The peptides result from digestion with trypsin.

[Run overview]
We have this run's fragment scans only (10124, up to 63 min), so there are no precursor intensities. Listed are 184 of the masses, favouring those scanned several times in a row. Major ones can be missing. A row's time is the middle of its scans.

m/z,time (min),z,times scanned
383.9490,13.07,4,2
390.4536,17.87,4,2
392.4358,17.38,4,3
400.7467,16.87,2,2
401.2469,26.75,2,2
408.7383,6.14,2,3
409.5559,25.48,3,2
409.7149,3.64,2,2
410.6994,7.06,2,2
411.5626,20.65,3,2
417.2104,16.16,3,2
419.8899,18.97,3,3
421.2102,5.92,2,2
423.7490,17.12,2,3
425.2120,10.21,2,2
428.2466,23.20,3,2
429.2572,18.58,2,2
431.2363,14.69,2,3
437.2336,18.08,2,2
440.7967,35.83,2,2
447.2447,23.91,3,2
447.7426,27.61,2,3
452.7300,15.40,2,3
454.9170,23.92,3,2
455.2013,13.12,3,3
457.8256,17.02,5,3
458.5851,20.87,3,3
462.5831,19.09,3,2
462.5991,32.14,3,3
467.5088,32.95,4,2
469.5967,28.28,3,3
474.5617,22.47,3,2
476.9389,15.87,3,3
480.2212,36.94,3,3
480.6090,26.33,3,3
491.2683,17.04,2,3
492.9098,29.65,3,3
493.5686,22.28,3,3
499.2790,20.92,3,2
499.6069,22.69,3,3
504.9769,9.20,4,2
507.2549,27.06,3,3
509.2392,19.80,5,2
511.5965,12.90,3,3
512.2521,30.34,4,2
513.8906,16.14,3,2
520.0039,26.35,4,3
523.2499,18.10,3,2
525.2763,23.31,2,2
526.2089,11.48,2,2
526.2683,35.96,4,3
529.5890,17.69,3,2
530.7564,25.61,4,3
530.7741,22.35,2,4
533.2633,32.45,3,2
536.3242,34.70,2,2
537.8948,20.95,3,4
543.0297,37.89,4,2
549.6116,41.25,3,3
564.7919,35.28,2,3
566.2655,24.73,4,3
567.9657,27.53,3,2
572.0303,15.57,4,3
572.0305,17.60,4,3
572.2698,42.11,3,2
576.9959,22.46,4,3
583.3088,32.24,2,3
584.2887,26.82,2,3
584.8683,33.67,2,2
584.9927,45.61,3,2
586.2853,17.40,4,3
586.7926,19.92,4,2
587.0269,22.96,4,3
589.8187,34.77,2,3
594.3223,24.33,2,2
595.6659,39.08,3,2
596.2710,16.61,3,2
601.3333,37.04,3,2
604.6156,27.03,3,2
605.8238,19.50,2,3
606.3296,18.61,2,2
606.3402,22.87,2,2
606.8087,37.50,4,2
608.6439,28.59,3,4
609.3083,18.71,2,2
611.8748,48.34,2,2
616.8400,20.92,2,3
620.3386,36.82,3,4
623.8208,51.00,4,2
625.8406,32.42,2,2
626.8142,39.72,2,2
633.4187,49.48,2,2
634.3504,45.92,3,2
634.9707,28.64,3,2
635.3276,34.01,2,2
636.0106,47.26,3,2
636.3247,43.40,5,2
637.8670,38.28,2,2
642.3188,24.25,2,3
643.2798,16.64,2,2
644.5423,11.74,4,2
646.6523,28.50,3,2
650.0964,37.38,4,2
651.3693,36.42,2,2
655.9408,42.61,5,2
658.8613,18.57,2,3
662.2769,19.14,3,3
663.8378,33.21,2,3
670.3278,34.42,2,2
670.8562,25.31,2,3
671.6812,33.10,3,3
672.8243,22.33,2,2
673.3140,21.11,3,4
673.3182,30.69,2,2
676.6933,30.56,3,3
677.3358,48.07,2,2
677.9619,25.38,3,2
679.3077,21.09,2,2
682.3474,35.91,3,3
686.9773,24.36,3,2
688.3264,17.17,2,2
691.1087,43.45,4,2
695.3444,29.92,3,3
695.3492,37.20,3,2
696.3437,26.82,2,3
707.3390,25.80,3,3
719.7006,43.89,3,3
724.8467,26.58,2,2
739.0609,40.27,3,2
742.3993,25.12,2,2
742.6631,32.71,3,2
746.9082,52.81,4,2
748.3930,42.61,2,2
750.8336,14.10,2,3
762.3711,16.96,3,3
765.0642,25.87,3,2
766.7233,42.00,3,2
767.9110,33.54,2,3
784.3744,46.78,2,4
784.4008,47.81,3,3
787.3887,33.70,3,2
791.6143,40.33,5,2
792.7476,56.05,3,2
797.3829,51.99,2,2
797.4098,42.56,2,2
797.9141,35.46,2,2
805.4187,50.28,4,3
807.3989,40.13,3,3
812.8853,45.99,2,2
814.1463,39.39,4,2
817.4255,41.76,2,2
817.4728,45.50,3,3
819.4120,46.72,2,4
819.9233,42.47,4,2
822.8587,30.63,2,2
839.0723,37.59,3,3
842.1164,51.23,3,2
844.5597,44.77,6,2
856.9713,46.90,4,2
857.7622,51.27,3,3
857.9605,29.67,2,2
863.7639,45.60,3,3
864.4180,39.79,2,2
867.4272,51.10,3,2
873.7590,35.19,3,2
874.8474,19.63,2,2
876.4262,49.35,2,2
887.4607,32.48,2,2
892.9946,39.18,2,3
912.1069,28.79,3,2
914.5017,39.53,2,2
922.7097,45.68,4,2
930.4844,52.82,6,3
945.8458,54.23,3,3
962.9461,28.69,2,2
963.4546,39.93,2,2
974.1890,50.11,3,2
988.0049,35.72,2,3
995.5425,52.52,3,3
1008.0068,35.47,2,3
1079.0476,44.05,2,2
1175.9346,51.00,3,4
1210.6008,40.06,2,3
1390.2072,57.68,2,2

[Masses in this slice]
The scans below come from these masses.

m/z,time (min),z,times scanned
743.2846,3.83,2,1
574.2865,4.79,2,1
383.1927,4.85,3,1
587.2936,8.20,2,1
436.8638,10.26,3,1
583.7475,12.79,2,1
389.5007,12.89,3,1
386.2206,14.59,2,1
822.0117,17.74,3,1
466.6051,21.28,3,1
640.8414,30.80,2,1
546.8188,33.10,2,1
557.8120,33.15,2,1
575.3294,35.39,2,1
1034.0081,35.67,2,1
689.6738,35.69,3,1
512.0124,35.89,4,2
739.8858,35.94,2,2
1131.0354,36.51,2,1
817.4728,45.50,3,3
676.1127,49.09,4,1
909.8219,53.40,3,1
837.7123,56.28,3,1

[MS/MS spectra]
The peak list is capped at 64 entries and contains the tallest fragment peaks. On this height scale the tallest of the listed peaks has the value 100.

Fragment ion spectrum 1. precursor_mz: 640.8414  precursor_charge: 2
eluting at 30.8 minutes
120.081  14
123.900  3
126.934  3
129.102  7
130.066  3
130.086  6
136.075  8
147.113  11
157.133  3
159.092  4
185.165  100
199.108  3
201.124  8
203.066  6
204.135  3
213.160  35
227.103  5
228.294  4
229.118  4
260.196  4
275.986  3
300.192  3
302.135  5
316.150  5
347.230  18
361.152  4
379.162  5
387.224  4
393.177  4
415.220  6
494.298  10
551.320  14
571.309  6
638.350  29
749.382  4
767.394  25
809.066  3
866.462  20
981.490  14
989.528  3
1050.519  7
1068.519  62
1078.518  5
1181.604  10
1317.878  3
Assignment: VLSDVESGFSLK
Match probability: 99%
Close rivals: none close
Fragment annotation: 185.17 a2; 1068.52 y10; 213.16 b2; 638.35 y6; 767.39 y7; 866.46 y8; 347.23 y3; 551.32 y5; 120.08 Imm-F; 981.49 y9; 147.11 y1; 494.30 y4; 1181.60 y11; 201.12 int LS; 129.10 y1-H2O; 1050.52 y10-H2O; 415.22 b4; 130.09 y1-NH3; 203.07 int SD; 302.14 int SDV; 316.15 int LSD; 379.16 int SGFS; 387.22 a4; 260.20 y2; 229.12 int VE; 749.38 y7-H2O; 300.19 b3

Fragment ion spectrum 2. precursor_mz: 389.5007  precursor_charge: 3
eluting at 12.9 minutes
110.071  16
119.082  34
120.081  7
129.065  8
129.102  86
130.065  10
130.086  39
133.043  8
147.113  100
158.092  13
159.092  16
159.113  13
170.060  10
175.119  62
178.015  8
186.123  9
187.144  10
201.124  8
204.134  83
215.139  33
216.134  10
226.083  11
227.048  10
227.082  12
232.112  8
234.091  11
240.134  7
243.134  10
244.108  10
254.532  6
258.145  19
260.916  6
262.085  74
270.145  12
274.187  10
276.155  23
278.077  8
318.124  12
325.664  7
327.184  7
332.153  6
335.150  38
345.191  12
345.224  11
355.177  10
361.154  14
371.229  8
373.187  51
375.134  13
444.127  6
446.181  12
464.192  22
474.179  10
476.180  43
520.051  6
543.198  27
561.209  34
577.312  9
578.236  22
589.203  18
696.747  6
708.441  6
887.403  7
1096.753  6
Assignment: TC[Carbamidomethyl]VDINEC[Carbamidomethyl]R
Match probability: 99%
Close rivals: none close
Fragment annotation: 262.09 b2; 175.12 y1; 476.18 b4; 335.15 y2; 561.21 y4-NH3; 578.24 y4; 464.19 y3; 361.15 b3; 375.13 int C[Carbamidomethyl]VD; 158.09 y1-NH3; 318.12 y2-NH3; 446.18 y3-H2O; 234.09 a2; 133.04 Imm-C(cam); 887.40 y7-H2O

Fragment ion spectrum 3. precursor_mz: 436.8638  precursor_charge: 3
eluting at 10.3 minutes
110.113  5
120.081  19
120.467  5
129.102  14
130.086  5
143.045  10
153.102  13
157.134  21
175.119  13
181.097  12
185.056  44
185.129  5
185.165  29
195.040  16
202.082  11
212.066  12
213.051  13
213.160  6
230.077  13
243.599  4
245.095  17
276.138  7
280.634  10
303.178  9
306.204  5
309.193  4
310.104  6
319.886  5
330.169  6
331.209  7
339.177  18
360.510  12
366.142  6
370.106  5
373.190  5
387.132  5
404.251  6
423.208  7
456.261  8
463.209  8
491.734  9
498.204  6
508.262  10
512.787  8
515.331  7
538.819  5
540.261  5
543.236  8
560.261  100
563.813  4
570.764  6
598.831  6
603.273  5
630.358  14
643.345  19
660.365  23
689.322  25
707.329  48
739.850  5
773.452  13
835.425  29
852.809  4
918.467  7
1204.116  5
Assignment: DNPM[Oxidation]KFPC[Carbamidomethyl]QR
Match probability: 99%
Close rivals: none close
Fragment annotation: 560.26 y4; 707.33 y5; 835.43 y6; 120.08 Imm-F; 230.08 b2; 175.12 y1; 213.05 b2-NH3; 360.51 y8^3; 212.07 b2-H2O; 202.08 a2; 280.63 y4^2; 508.26 y8-CH4SO^2; 303.18 y2; 491.73 y7^2; 543.24 y4-NH3; 463.21 y3; 423.21 int M[Oxidation]KF; 918.47 y7-CH4SO; 310.10 b3-NH3; 373.19 int PM[Oxidation]K; 540.26 y8^2

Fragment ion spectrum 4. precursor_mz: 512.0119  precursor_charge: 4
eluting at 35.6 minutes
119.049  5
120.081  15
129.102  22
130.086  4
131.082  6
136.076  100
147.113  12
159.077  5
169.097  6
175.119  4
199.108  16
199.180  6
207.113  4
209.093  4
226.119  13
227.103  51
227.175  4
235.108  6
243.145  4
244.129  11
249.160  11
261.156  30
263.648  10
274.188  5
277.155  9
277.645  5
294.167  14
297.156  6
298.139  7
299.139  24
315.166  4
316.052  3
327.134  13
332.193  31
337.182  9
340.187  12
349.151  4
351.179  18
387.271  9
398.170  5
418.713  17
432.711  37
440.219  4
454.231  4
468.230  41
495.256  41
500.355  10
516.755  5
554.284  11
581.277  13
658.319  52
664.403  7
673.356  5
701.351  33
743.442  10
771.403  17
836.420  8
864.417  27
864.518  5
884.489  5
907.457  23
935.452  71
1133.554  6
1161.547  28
Assignment: RHPYFYAPELLYYANK
Match probability: 99%
Close rivals: none close
Fragment annotation: 136.08 Imm-Y; 935.45 b7; 658.32 y5; 227.10 int PE; 468.23 b7^2; 495.26 y4; 432.71 b6^2; 701.35 b5; 332.19 y3; 261.16 y2; 1161.55 b9; 864.42 b6; 299.14 int YY-CO; 907.46 a7; 129.10 y1-H2O; 351.18 b5^2; 771.40 y6; 199.11 int PE-CO; 120.08 Imm-F; 294.17 b2; 327.13 int YY; 581.28 b9^2; 147.11 y1; 340.19 int PEL; 244.13 y2-NH3; 554.28 b4; 249.16 int LY-CO; 277.16 int LY; 836.42 a6; 298.14 int APE; 235.11 int YA; 169.10 int AP; 131.08 y2^2; 199.18 int LL-CO; 1133.55 a9; 398.17 int YYA; 516.76 b8^2; 277.65 b4^2; 673.36 a5; 884.49 y7; 209.09 int PE-H2O; 349.15 int YAN; 440.22 int LYY; 315.17 y3-NH3; 243.15 y2-H2O; 227.18 int LL; 207.11 int YA-CO; 130.09 y1-NH3

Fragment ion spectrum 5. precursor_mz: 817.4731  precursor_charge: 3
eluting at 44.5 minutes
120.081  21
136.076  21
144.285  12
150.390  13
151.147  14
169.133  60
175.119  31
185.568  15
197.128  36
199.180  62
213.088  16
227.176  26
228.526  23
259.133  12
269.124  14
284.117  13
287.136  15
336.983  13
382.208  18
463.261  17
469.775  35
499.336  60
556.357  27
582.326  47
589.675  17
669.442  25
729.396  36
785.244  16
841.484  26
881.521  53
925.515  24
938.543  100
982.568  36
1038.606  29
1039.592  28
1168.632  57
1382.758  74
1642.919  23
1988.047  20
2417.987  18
Assignment: LLPVGQTVFITIETPD[Carbamidomethyl]GIPVKR
Match probability: 35%
Close rivals: none close
Fragment annotation: 938.54 y8; 1382.76 y12; 199.18 a2; 499.34 y4; 169.13 int PV-CO; 1168.63 y10; 582.33 int PVGQTV; 197.13 int PV; 469.78 y8^2; 175.12 y1; 1039.59 y9; 841.48 y7; 227.18 b2; 669.44 y6; 1642.92 y14; 120.08 Imm-F; 382.21 int PVGQ; 287.14 int GQT; 269.12 int GQT-H2O

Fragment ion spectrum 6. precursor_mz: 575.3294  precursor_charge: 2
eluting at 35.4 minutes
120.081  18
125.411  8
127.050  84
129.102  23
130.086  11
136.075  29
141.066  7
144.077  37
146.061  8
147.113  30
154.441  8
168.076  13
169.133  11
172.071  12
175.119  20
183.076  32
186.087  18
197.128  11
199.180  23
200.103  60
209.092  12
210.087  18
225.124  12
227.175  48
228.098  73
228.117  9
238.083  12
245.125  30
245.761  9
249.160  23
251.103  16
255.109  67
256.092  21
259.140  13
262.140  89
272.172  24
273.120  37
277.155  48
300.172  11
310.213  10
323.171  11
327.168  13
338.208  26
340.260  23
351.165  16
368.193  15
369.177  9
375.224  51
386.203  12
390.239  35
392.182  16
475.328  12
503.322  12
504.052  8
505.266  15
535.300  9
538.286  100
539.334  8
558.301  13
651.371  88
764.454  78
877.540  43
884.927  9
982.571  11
Assignment: [Carbamidomethyl]-NTLIIYLDK
Match probability: 85%
Close rivals: none close
Fragment annotation: 538.29 y4; 262.14 y2; 651.37 y5; 764.45 y6; 255.11 b2-H2O; 375.22 y3; 277.16 int IY; 227.18 int LI; 877.54 y7; 144.08 a1; 273.12 b2; 390.24 int IIY; 245.13 a2; 147.11 y1; 136.08 Imm-Y; 199.18 int LI-CO; 129.10 y1-H2O; 340.26 int LII; 249.16 int IY-CO; 256.09 b2-NH3; 392.18 int YLD; 368.19 b3-H2O; 505.27 int IYLD; 386.20 b3; 503.32 int LIIY; 172.07 b1; 130.09 y1-NH3; 369.18 b3-NH3

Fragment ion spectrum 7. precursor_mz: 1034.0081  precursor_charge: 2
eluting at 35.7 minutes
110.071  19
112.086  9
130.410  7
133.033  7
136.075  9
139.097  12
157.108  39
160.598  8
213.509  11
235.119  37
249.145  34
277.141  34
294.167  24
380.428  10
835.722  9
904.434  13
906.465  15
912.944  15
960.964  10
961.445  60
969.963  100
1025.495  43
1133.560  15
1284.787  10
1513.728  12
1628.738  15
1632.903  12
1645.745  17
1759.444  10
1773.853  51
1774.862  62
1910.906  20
Assignment: RHPYFYAPELLYYANK + a sodium ion in place of a proton (+21.982 Da) (site open)
Match probability: 40%
Close rivals: none close
Fragment annotation: 1774.86 y14 isotope; 1773.85 y14; 1025.50 p-NH3^2; 277.14 b2-NH3; 294.17 b2; 1910.91 y15; 110.07 Imm-H; 1513.73 y12; 960.96 b15^2; 112.09 Imm-R-NH3; 136.08 Imm-Y

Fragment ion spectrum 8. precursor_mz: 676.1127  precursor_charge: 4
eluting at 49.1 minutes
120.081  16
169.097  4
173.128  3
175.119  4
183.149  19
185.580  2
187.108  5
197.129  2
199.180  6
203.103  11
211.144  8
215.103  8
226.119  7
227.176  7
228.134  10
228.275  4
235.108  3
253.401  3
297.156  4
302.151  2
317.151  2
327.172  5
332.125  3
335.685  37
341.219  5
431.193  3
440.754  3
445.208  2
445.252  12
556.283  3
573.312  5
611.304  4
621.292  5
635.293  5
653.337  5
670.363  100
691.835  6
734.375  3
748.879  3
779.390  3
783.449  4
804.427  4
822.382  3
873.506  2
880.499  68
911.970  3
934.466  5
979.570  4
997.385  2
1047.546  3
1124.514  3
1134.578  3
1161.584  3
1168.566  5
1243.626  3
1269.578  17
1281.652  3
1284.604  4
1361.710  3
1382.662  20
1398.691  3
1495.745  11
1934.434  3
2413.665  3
Assignment: VDFSLSSDRDFILLNVPIPQAQAR
Match probability: 90%
Close rivals: none close
Fragment annotation: 670.36 y6; 880.50 y8; 335.69 y6^2; 1382.66 b12; 183.15 int PI-CO; 1269.58 b11; 120.08 Imm-F; 445.25 y4; 1495.75 b13; 228.13 int LN; 215.10 b2; 211.14 int PI; 227.18 int IL; 226.12 int PQ; 691.84 b12^2; 199.18 int IL-CO; 653.34 y6-NH3; 187.11 a2; 341.22 int LLN; 327.17 y6-NH3^2; 635.29 b11^2; 573.31 y5; 783.45 y7; 175.12 y1; 297.16 int PQA; 979.57 y9; 235.11 int FS; 431.19 b4-H2O; 440.75 y8^2; 556.28 y5-NH3; 197.13 int VP

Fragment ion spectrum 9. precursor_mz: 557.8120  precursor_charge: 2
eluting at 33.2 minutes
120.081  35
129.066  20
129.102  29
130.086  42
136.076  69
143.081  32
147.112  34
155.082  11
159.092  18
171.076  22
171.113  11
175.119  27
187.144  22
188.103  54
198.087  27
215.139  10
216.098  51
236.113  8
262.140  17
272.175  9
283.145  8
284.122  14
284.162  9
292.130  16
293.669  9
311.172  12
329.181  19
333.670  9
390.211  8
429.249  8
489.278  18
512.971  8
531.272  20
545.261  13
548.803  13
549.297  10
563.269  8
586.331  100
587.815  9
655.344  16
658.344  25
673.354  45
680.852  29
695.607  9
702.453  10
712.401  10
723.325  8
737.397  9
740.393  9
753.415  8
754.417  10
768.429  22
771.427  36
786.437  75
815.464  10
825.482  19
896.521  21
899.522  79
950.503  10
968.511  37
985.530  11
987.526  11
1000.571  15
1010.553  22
Assignment: NTLIIYLDK + a sodium ion in place of a proton (+21.982 Da) (site open)
Match probability: 90%
Close rivals: none close
Fragment annotation: 899.52 y7; 786.44 y6; 136.08 Imm-Y; 188.10 a2; 216.10 b2; 673.35 y5; 130.09 y1-NH3; 968.51 b8; 147.11 y1; 129.10 y1-H2O; 198.09 b2-H2O; 768.43 y6-H2O; 187.14 int TL-CO; 329.18 b3; 655.34 y5-H2O; 1000.57 y8; 284.12 y2; 548.80 p-H2O^2; 311.17 b3-H2O; 549.30 p-NH3^2; 215.14 int TL; 950.50 b8-H2O

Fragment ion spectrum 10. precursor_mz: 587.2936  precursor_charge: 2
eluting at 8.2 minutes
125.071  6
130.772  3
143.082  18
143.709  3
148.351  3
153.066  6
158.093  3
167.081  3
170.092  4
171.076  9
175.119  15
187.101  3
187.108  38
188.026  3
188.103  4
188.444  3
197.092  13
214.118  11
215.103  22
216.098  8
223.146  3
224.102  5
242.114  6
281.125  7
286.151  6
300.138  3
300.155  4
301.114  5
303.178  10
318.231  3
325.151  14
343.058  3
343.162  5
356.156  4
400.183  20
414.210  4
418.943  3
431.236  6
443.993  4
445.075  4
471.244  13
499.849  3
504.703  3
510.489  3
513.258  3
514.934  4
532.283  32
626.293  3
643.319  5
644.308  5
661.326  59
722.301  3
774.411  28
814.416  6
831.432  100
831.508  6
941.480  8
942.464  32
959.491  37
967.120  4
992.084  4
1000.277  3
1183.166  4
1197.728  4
Assignment: [Delta:H(2)C(2)]-TSQGLETQQR
Match probability: 85%
Close rivals: none close
Fragment annotation: 831.43 y7; 661.33 y5; 187.11 a2; 959.49 y8; 942.46 y8-NH3; 532.28 y4; 774.41 y6; 215.10 b2; 400.18 b4; 175.12 y1; 325.15 b3-H2O; 471.24 y8-H2O^2; 197.09 b2-H2O; 303.18 y2; 941.48 y8-H2O; 216.10 int SQ; 286.15 y2-NH3; 431.24 y3; 343.16 b3; 643.32 y5-H2O; 300.16 int GLE; 188.10 int SQ-CO; 414.21 y3-NH3; 158.09 y1-NH3

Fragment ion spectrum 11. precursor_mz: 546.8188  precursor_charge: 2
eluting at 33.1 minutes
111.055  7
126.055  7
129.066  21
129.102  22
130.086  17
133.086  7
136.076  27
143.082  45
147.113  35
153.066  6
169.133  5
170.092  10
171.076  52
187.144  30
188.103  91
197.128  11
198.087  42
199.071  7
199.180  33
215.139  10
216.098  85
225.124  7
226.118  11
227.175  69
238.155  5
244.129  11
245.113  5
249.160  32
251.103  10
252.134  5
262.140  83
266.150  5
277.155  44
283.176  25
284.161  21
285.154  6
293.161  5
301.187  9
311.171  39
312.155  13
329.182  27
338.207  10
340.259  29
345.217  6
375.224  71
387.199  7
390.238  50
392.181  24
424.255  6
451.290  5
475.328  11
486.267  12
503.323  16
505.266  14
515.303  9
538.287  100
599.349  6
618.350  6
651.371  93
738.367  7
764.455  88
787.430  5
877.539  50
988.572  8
Against scan 6, this peptide measures about 57.02 Da lighter. Shared peaks include scan 6's y1, y2, y3, y4, y5, y6 and y7. Shifted by that mass: that scan's b2 to 216.10, b3 to 329.18.
Assignment: NTLIIYLDK
Match probability: 99%
Close rivals: none close
Fragment annotation: 538.29 y4; 651.37 y5; 188.10 a2; 764.46 y6; 216.10 b2; 262.14 y2; 375.22 y3; 227.18 int LI; 390.24 int IIY; 877.54 y7; 277.16 int IY; 198.09 b2-H2O; 311.17 b3-H2O; 147.11 y1; 199.18 int LI-CO; 249.16 int IY-CO; 187.14 int TL-CO; 340.26 int LII; 329.18 b3; 136.08 Imm-Y; 392.18 int YLD; 129.10 y1-H2O; 130.09 y1-NH3; 503.32 int LIIY; 505.27 int IYLD; 312.16 b3-NH3; 244.13 y2-H2O; 197.13 int TL-H2O; 215.14 int TL; 301.19 a3; 199.07 b2-NH3; 424.26 b4-H2O; 245.11 y2-NH3
Probably mixed in: RTEVLTSLYEEAVK [z=3] - 387.20 b3; 486.27 b4; 599.35 b5; 738.37 y6; 787.43 b7

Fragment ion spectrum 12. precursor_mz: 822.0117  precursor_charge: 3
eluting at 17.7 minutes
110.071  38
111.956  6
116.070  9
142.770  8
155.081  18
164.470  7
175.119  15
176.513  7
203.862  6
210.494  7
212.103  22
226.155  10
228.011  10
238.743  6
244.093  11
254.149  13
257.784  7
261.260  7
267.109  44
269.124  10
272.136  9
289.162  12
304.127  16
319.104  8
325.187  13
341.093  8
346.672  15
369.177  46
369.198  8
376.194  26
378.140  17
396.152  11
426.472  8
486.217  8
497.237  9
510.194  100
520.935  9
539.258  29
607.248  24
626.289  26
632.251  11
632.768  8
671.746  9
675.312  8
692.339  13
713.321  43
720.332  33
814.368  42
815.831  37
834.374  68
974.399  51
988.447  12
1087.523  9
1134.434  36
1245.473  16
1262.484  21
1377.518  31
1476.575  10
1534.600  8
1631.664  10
Assignment: HEENPINPGVDQC[Carbamidomethyl]C[Carbamidomethyl]TSSYSNR
Match probability: 99%
Close rivals: none close
Fragment annotation: 510.19 b4; 834.37 b7; 974.40 y8; 369.18 int PGVD; 267.11 b2; 713.32 y6; 814.37 y7; 110.07 Imm-H; 815.83 y14^2; 1134.43 y9; 720.33 b6; 1377.52 y11; 539.26 y4; 626.29 y5; 376.19 y3; 607.25 b5; 212.10 int NP; 1262.48 y10; 155.08 int PG; 378.14 b3-H2O; 1245.47 y10-NH3; 304.13 b5^2; 175.12 y1; 325.19 int NPI; 254.15 int PGV; 692.34 a6; 289.16 y2; 988.45 b9; 244.09 int EN; 396.15 b3; 269.12 int NPG; 1476.58 y12; 272.14 y2-NH3; 1087.52 b10; 497.24 int PGVDQ; 486.22 b9-NH3^2

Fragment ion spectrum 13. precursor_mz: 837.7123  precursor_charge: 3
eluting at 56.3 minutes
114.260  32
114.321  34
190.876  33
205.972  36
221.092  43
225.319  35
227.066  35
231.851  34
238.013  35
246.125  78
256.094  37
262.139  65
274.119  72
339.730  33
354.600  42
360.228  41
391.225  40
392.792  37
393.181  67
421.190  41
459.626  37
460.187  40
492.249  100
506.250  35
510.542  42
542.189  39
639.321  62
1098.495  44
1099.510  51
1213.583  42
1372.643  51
Assignment: SWSYGQFEDSILDAC[Carbamidomethyl]LFVMDK
Match probability: 90%
Close rivals: none close
Fragment annotation: 492.25 y4; 246.13 a2; 274.12 b2; 393.18 y3; 262.14 y2; 639.32 y5; 1098.50 y9; 421.19 int C[Carbamidomethyl]LF; 360.23 int LFV; 460.19 int LDAC[Carbamidomethyl]

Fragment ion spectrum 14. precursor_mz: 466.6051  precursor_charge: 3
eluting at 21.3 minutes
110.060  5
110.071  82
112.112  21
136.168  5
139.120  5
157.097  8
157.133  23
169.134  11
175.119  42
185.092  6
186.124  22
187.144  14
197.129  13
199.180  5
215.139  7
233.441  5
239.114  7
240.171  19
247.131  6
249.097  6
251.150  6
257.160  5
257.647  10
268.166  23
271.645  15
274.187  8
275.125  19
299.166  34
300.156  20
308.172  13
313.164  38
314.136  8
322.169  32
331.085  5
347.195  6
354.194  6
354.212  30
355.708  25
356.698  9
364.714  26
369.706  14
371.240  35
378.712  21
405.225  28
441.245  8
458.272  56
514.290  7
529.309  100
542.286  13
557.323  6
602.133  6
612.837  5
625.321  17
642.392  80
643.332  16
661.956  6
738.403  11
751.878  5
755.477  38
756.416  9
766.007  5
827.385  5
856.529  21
Assignment: [Delta:H(2)C(2)]-IQHHTLLASPVR
Match probability: 90%
Close rivals: none close
Fragment annotation: 529.31 y5; 110.07 Imm-H; 642.39 y6; 458.27 y4; 175.12 y1; 755.48 y7; 313.16 b5-H2O^2; 371.24 y3; 322.17 b5^2; 354.21 y3-NH3; 405.23 b3; 268.17 b2; 186.12 y3^2; 378.71 b6^2; 112.11 a1; 856.53 y8; 275.13 int HH; 240.17 a2; 625.32 b5-H2O; 643.33 b5; 271.65 b4^2; 369.71 b6-H2O^2; 187.14 int TL-CO; 542.29 b4; 197.13 int PV; 738.40 b6-H2O; 169.13 int PV-CO; 756.42 b6; 441.25 y4-NH3; 157.10 int SP-CO; 274.19 y2; 514.29 b9^2; 215.14 int TL; 239.11 int HT; 247.13 int HH-CO; 185.09 int SP; 257.16 y2-NH3

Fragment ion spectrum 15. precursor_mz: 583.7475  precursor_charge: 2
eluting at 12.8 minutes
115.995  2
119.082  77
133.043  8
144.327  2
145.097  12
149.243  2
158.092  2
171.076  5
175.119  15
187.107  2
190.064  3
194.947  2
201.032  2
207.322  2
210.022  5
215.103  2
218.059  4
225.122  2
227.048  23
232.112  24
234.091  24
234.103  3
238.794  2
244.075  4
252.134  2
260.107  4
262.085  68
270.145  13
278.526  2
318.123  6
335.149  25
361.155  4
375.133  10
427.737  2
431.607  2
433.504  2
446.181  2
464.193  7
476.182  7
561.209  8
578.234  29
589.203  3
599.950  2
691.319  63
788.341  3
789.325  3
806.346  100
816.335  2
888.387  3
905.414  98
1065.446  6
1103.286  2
The same neutral mass as scan 2, at another charge and at about the same time. Shared peaks include that scan's b2, b3, b4, y1, y2, y3 and y4.
Assignment: TC[Carbamidomethyl]VDINEC[Carbamidomethyl]R
Match probability: 99%
Close rivals: none close
Fragment annotation: 806.35 y6; 905.41 y7; 262.09 b2; 691.32 y5; 578.23 y4; 335.15 y2; 232.11 int C[Carbamidomethyl]V-CO; 234.09 a2; 175.12 y1; 375.13 int C[Carbamidomethyl]VD; 561.21 y4-NH3; 133.04 Imm-C(cam); 476.18 b4; 464.19 y3; 318.12 y2-NH3; 1065.45 y8; 260.11 int C[Carbamidomethyl]V; 244.08 b2-H2O; 361.16 b3; 888.39 y7-NH3; 788.34 y6-H2O; 789.33 y6-NH3; 187.11 int VD-CO; 215.10 int VD; 158.09 y1-NH3; 446.18 y3-H2O

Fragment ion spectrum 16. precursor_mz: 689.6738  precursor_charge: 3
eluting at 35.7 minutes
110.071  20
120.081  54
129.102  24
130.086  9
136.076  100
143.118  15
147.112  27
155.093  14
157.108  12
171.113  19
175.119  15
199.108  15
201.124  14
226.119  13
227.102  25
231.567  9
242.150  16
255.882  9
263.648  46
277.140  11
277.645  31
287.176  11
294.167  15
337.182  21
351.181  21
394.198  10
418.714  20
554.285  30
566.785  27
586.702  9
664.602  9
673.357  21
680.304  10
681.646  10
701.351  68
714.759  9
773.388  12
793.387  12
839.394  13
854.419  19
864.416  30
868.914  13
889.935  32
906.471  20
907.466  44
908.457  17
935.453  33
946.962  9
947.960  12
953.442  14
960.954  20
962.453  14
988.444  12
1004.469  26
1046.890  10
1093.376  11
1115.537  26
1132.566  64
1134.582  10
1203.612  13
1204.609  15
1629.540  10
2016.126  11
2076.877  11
Assignment: no confident match

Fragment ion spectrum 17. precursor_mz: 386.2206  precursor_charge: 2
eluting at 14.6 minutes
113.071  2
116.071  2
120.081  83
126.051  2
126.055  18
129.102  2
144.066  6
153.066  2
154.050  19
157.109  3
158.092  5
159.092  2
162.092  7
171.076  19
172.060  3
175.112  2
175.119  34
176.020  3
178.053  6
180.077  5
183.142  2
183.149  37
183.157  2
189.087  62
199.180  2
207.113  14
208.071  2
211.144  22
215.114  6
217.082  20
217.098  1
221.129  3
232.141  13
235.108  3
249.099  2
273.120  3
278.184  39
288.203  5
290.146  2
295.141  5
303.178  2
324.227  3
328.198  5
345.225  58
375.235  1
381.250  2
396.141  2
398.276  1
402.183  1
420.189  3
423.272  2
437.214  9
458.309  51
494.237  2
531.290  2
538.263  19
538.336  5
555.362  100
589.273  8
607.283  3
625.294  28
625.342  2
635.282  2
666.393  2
Assignment: SEPLIGR
Match probability: 90%
Close rivals: none close
Fragment annotation: 555.36 y5; 189.09 a2; 345.23 y3; 458.31 y4; 278.18 y5^2; 183.15 int PL-CO; 175.12 y1; 211.14 int PL; 217.08 b2; 232.14 y2; 215.11 y2-NH3; 328.20 y3-NH3; 158.09 y1-NH3; 538.34 y5-NH3; 157.11 y1-H2O; 324.23 int PLI; 381.25 int PLIG; 666.39 y6-H2O

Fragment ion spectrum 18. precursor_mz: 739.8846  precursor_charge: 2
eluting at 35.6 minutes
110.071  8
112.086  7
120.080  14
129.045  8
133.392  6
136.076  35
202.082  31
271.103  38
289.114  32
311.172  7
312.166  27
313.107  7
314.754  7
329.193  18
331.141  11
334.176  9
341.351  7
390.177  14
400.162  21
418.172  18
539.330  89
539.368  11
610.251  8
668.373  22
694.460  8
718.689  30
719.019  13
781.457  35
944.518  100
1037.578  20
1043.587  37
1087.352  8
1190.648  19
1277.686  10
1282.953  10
Assignment: not identified

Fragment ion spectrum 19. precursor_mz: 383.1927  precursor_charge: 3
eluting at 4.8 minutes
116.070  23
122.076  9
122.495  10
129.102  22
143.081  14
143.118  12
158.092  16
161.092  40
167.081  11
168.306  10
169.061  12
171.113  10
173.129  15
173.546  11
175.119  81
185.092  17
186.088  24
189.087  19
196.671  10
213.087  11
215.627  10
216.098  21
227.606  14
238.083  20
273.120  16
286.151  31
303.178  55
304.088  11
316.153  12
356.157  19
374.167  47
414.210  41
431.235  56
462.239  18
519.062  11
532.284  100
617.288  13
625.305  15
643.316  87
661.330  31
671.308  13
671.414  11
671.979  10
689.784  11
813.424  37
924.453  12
Relative to scan 10, the neutral mass is about 26.02 Da lighter. Recurring here: that scan's y1, y2, y3, y4 and y5. Shifted by that mass: scan 10's b2 to 189.09, b4 to 374.17.
Assignment: TSQGLETQQR
Match probability: 90%
Close rivals: none close
Fragment annotation: 532.28 y4; 643.32 y5-H2O; 175.12 y1; 431.24 y3; 303.18 y2; 374.17 b4; 414.21 y3-NH3; 161.09 a2; 813.42 y7-H2O; 661.33 y5; 286.15 y2-NH3; 186.09 int QG; 216.10 int SQ; 356.16 b4-H2O; 189.09 b2; 273.12 int SQG; 158.09 y1-NH3; 143.12 int GL-CO; 171.11 int GL

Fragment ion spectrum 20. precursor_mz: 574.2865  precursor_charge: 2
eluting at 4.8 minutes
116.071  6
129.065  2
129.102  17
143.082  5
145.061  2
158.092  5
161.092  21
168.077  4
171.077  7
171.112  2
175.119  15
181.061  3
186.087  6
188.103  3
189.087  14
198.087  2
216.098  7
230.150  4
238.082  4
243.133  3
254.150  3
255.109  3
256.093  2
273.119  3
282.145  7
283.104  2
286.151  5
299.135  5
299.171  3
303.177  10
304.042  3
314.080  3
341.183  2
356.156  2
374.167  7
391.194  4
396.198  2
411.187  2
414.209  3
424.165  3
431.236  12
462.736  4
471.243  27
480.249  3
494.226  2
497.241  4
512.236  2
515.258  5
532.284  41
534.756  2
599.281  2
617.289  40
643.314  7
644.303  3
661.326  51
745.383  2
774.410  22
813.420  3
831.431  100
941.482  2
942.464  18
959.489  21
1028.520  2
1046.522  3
Same neutral mass as scan 19, in a different charge state and at about the same time. The peaks in common include scan 19's b2, b4, y1, y2, y3, y4 and y5.
Assignment: TSQGLETQQR
Match probability: 99%
Close rivals: none close
Fragment annotation: 831.43 y7; 661.33 y5; 532.28 y4; 471.24 y8-H2O^2; 774.41 y6; 161.09 a2; 959.49 y8; 942.46 y8-NH3; 175.12 y1; 189.09 b2; 431.24 y3; 303.18 y2; 171.08 b2-H2O; 643.31 y5-H2O; 374.17 b4; 216.10 int SQ; 186.09 int QG; 299.14 b3-H2O; 515.26 y4-NH3; 286.15 y2-NH3; 158.09 y1-NH3; 255.11 int SQG-H2O; 813.42 y7-H2O; 188.10 int SQ-CO; 299.17 int QGL; 1046.52 y9; 414.21 y3-NH3; 644.30 y5-NH3; 273.12 int SQG; 243.13 int LE; 480.25 y8^2; 941.48 y8-H2O; 171.11 int GL; 356.16 b4-H2O; 1028.52 y9-H2O; 198.09 int SQ-H2O

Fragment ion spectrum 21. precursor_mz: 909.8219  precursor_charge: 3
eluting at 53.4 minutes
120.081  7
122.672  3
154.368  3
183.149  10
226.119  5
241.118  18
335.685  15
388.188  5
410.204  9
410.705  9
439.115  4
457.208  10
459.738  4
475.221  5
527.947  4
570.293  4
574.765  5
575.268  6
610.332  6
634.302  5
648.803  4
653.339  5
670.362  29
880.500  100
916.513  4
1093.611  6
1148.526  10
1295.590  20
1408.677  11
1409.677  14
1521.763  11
Assignment: [Delta:H(2)C(2)]-VDFSLSSDRDFILLNVPIPQAQAR
Match probability: 40%
Close rivals: none close
Fragment annotation: 880.50 y8; 670.36 y6; 1295.59 b11; 241.12 b2; 335.69 y6^2; 1409.68 b12 isotope; 1408.68 b12; 1521.76 b13; 457.21 b4-H2O; 1148.53 b10; 120.08 Imm-F; 575.27 b10^2 isotope; 1093.61 y10; 475.22 b4; 653.34 y6-NH3; 388.19 b3; 574.77 b10^2; 226.12 int PQ; 570.29 b5-H2O

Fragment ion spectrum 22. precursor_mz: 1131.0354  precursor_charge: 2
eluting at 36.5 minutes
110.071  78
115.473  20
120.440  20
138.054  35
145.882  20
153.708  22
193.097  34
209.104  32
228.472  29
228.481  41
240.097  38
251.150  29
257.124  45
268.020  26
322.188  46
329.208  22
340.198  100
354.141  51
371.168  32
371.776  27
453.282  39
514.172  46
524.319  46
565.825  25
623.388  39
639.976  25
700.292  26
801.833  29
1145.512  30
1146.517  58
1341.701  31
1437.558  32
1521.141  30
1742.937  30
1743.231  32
Assignment: QQNC[Carbamidomethyl]QGGFSSTQDTVVALHAL
Match probability: 90%
Close rivals: none close
Fragment annotation: 340.20 y3; 110.07 Imm-H; 354.14 b3-NH3; 524.32 y5; 514.17 b4-NH3; 322.19 y3-H2O; 257.12 b2; 623.39 y6; 453.28 y4; 240.10 b2-NH3; 209.10 int HA; 371.17 b3; 1341.70 y13; 251.15 int LH

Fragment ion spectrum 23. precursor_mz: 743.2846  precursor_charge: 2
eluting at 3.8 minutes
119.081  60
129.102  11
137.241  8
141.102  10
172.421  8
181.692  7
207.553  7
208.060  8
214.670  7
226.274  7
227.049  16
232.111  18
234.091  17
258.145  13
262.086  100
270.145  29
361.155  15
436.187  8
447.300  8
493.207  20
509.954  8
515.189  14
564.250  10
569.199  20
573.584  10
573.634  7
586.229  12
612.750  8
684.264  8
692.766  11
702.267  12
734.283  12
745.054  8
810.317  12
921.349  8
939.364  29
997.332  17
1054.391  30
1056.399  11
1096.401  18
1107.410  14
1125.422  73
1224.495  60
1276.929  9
Assignment: TC[Carbamidomethyl]VADESHAGC[Carbamidomethyl]EK with a sodium ion in place of a proton (+21.982 Da) (unlocalised)
Match probability: 90%
Close rivals: none close
Fragment annotation: 262.09 b2; 1125.42 y10; 1224.50 y11; 1054.39 y9; 939.36 y8; 569.20 y5-NH3; 234.09 a2; 361.16 b3; 515.19 y4; 1107.41 y10-H2O; 586.23 y5; 810.32 y7; 734.28 p-H2O^2; 129.10 y1-H2O; 692.77 y12^2; 921.35 y8-H2O; 684.26 y12-NH3^2; 612.75 y11^2

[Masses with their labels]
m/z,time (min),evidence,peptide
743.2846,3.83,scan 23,"TC[Carbamidomethyl]VADESHAGC[Carbamidomethyl]EK, carrying a sodium ion in place of a proton (+21.982 Da) at an undetermined site"
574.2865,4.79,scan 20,TSQGLETQQR
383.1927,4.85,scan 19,TSQGLETQQR
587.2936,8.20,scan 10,[Delta:H(2)C(2)]-TSQGLETQQR
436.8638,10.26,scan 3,DNPM[Oxidation]KFPC[Carbamidomethyl]QR
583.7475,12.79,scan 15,TC[Carbamidomethyl]VDINEC[Carbamidomethyl]R
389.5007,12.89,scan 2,TC[Carbamidomethyl]VDINEC[Carbamidomethyl]R
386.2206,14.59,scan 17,SEPLIGR
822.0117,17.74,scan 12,HEENPINPGVDQC[Carbamidomethyl]C[Carbamidomethyl]TSSYSNR
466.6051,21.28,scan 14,[Delta:H(2)C(2)]-IQHHTLLASPVR
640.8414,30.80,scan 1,VLSDVESGFSLK
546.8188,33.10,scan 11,NTLIIYLDK
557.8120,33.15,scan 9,NTLIIYLDK with a sodium ion in place of a proton (+21.982 Da) (unlocalised)
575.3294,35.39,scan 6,[Carbamidomethyl]-NTLIIYLDK
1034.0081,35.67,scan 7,RHPYFYAPELLYYANK + a sodium ion in place of a proton (+21.982 Da) (site open) (only a guess)
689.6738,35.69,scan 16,not assigned
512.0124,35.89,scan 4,RHPYFYAPELLYYANK
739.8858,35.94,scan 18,not assigned
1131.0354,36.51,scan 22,QQNC[Carbamidomethyl]QGGFSSTQDTVVALHAL
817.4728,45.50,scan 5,LLPVGQTVFITIETPD[Carbamidomethyl]GIPVKR (only a guess)
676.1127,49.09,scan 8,VDFSLSSDRDFILLNVPIPQAQAR
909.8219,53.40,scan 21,[Delta:H(2)C(2)]-VDFSLSSDRDFILLNVPIPQAQAR (only a guess)
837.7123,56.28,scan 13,SWSYGQFEDSILDAC[Carbamidomethyl]LFVMDK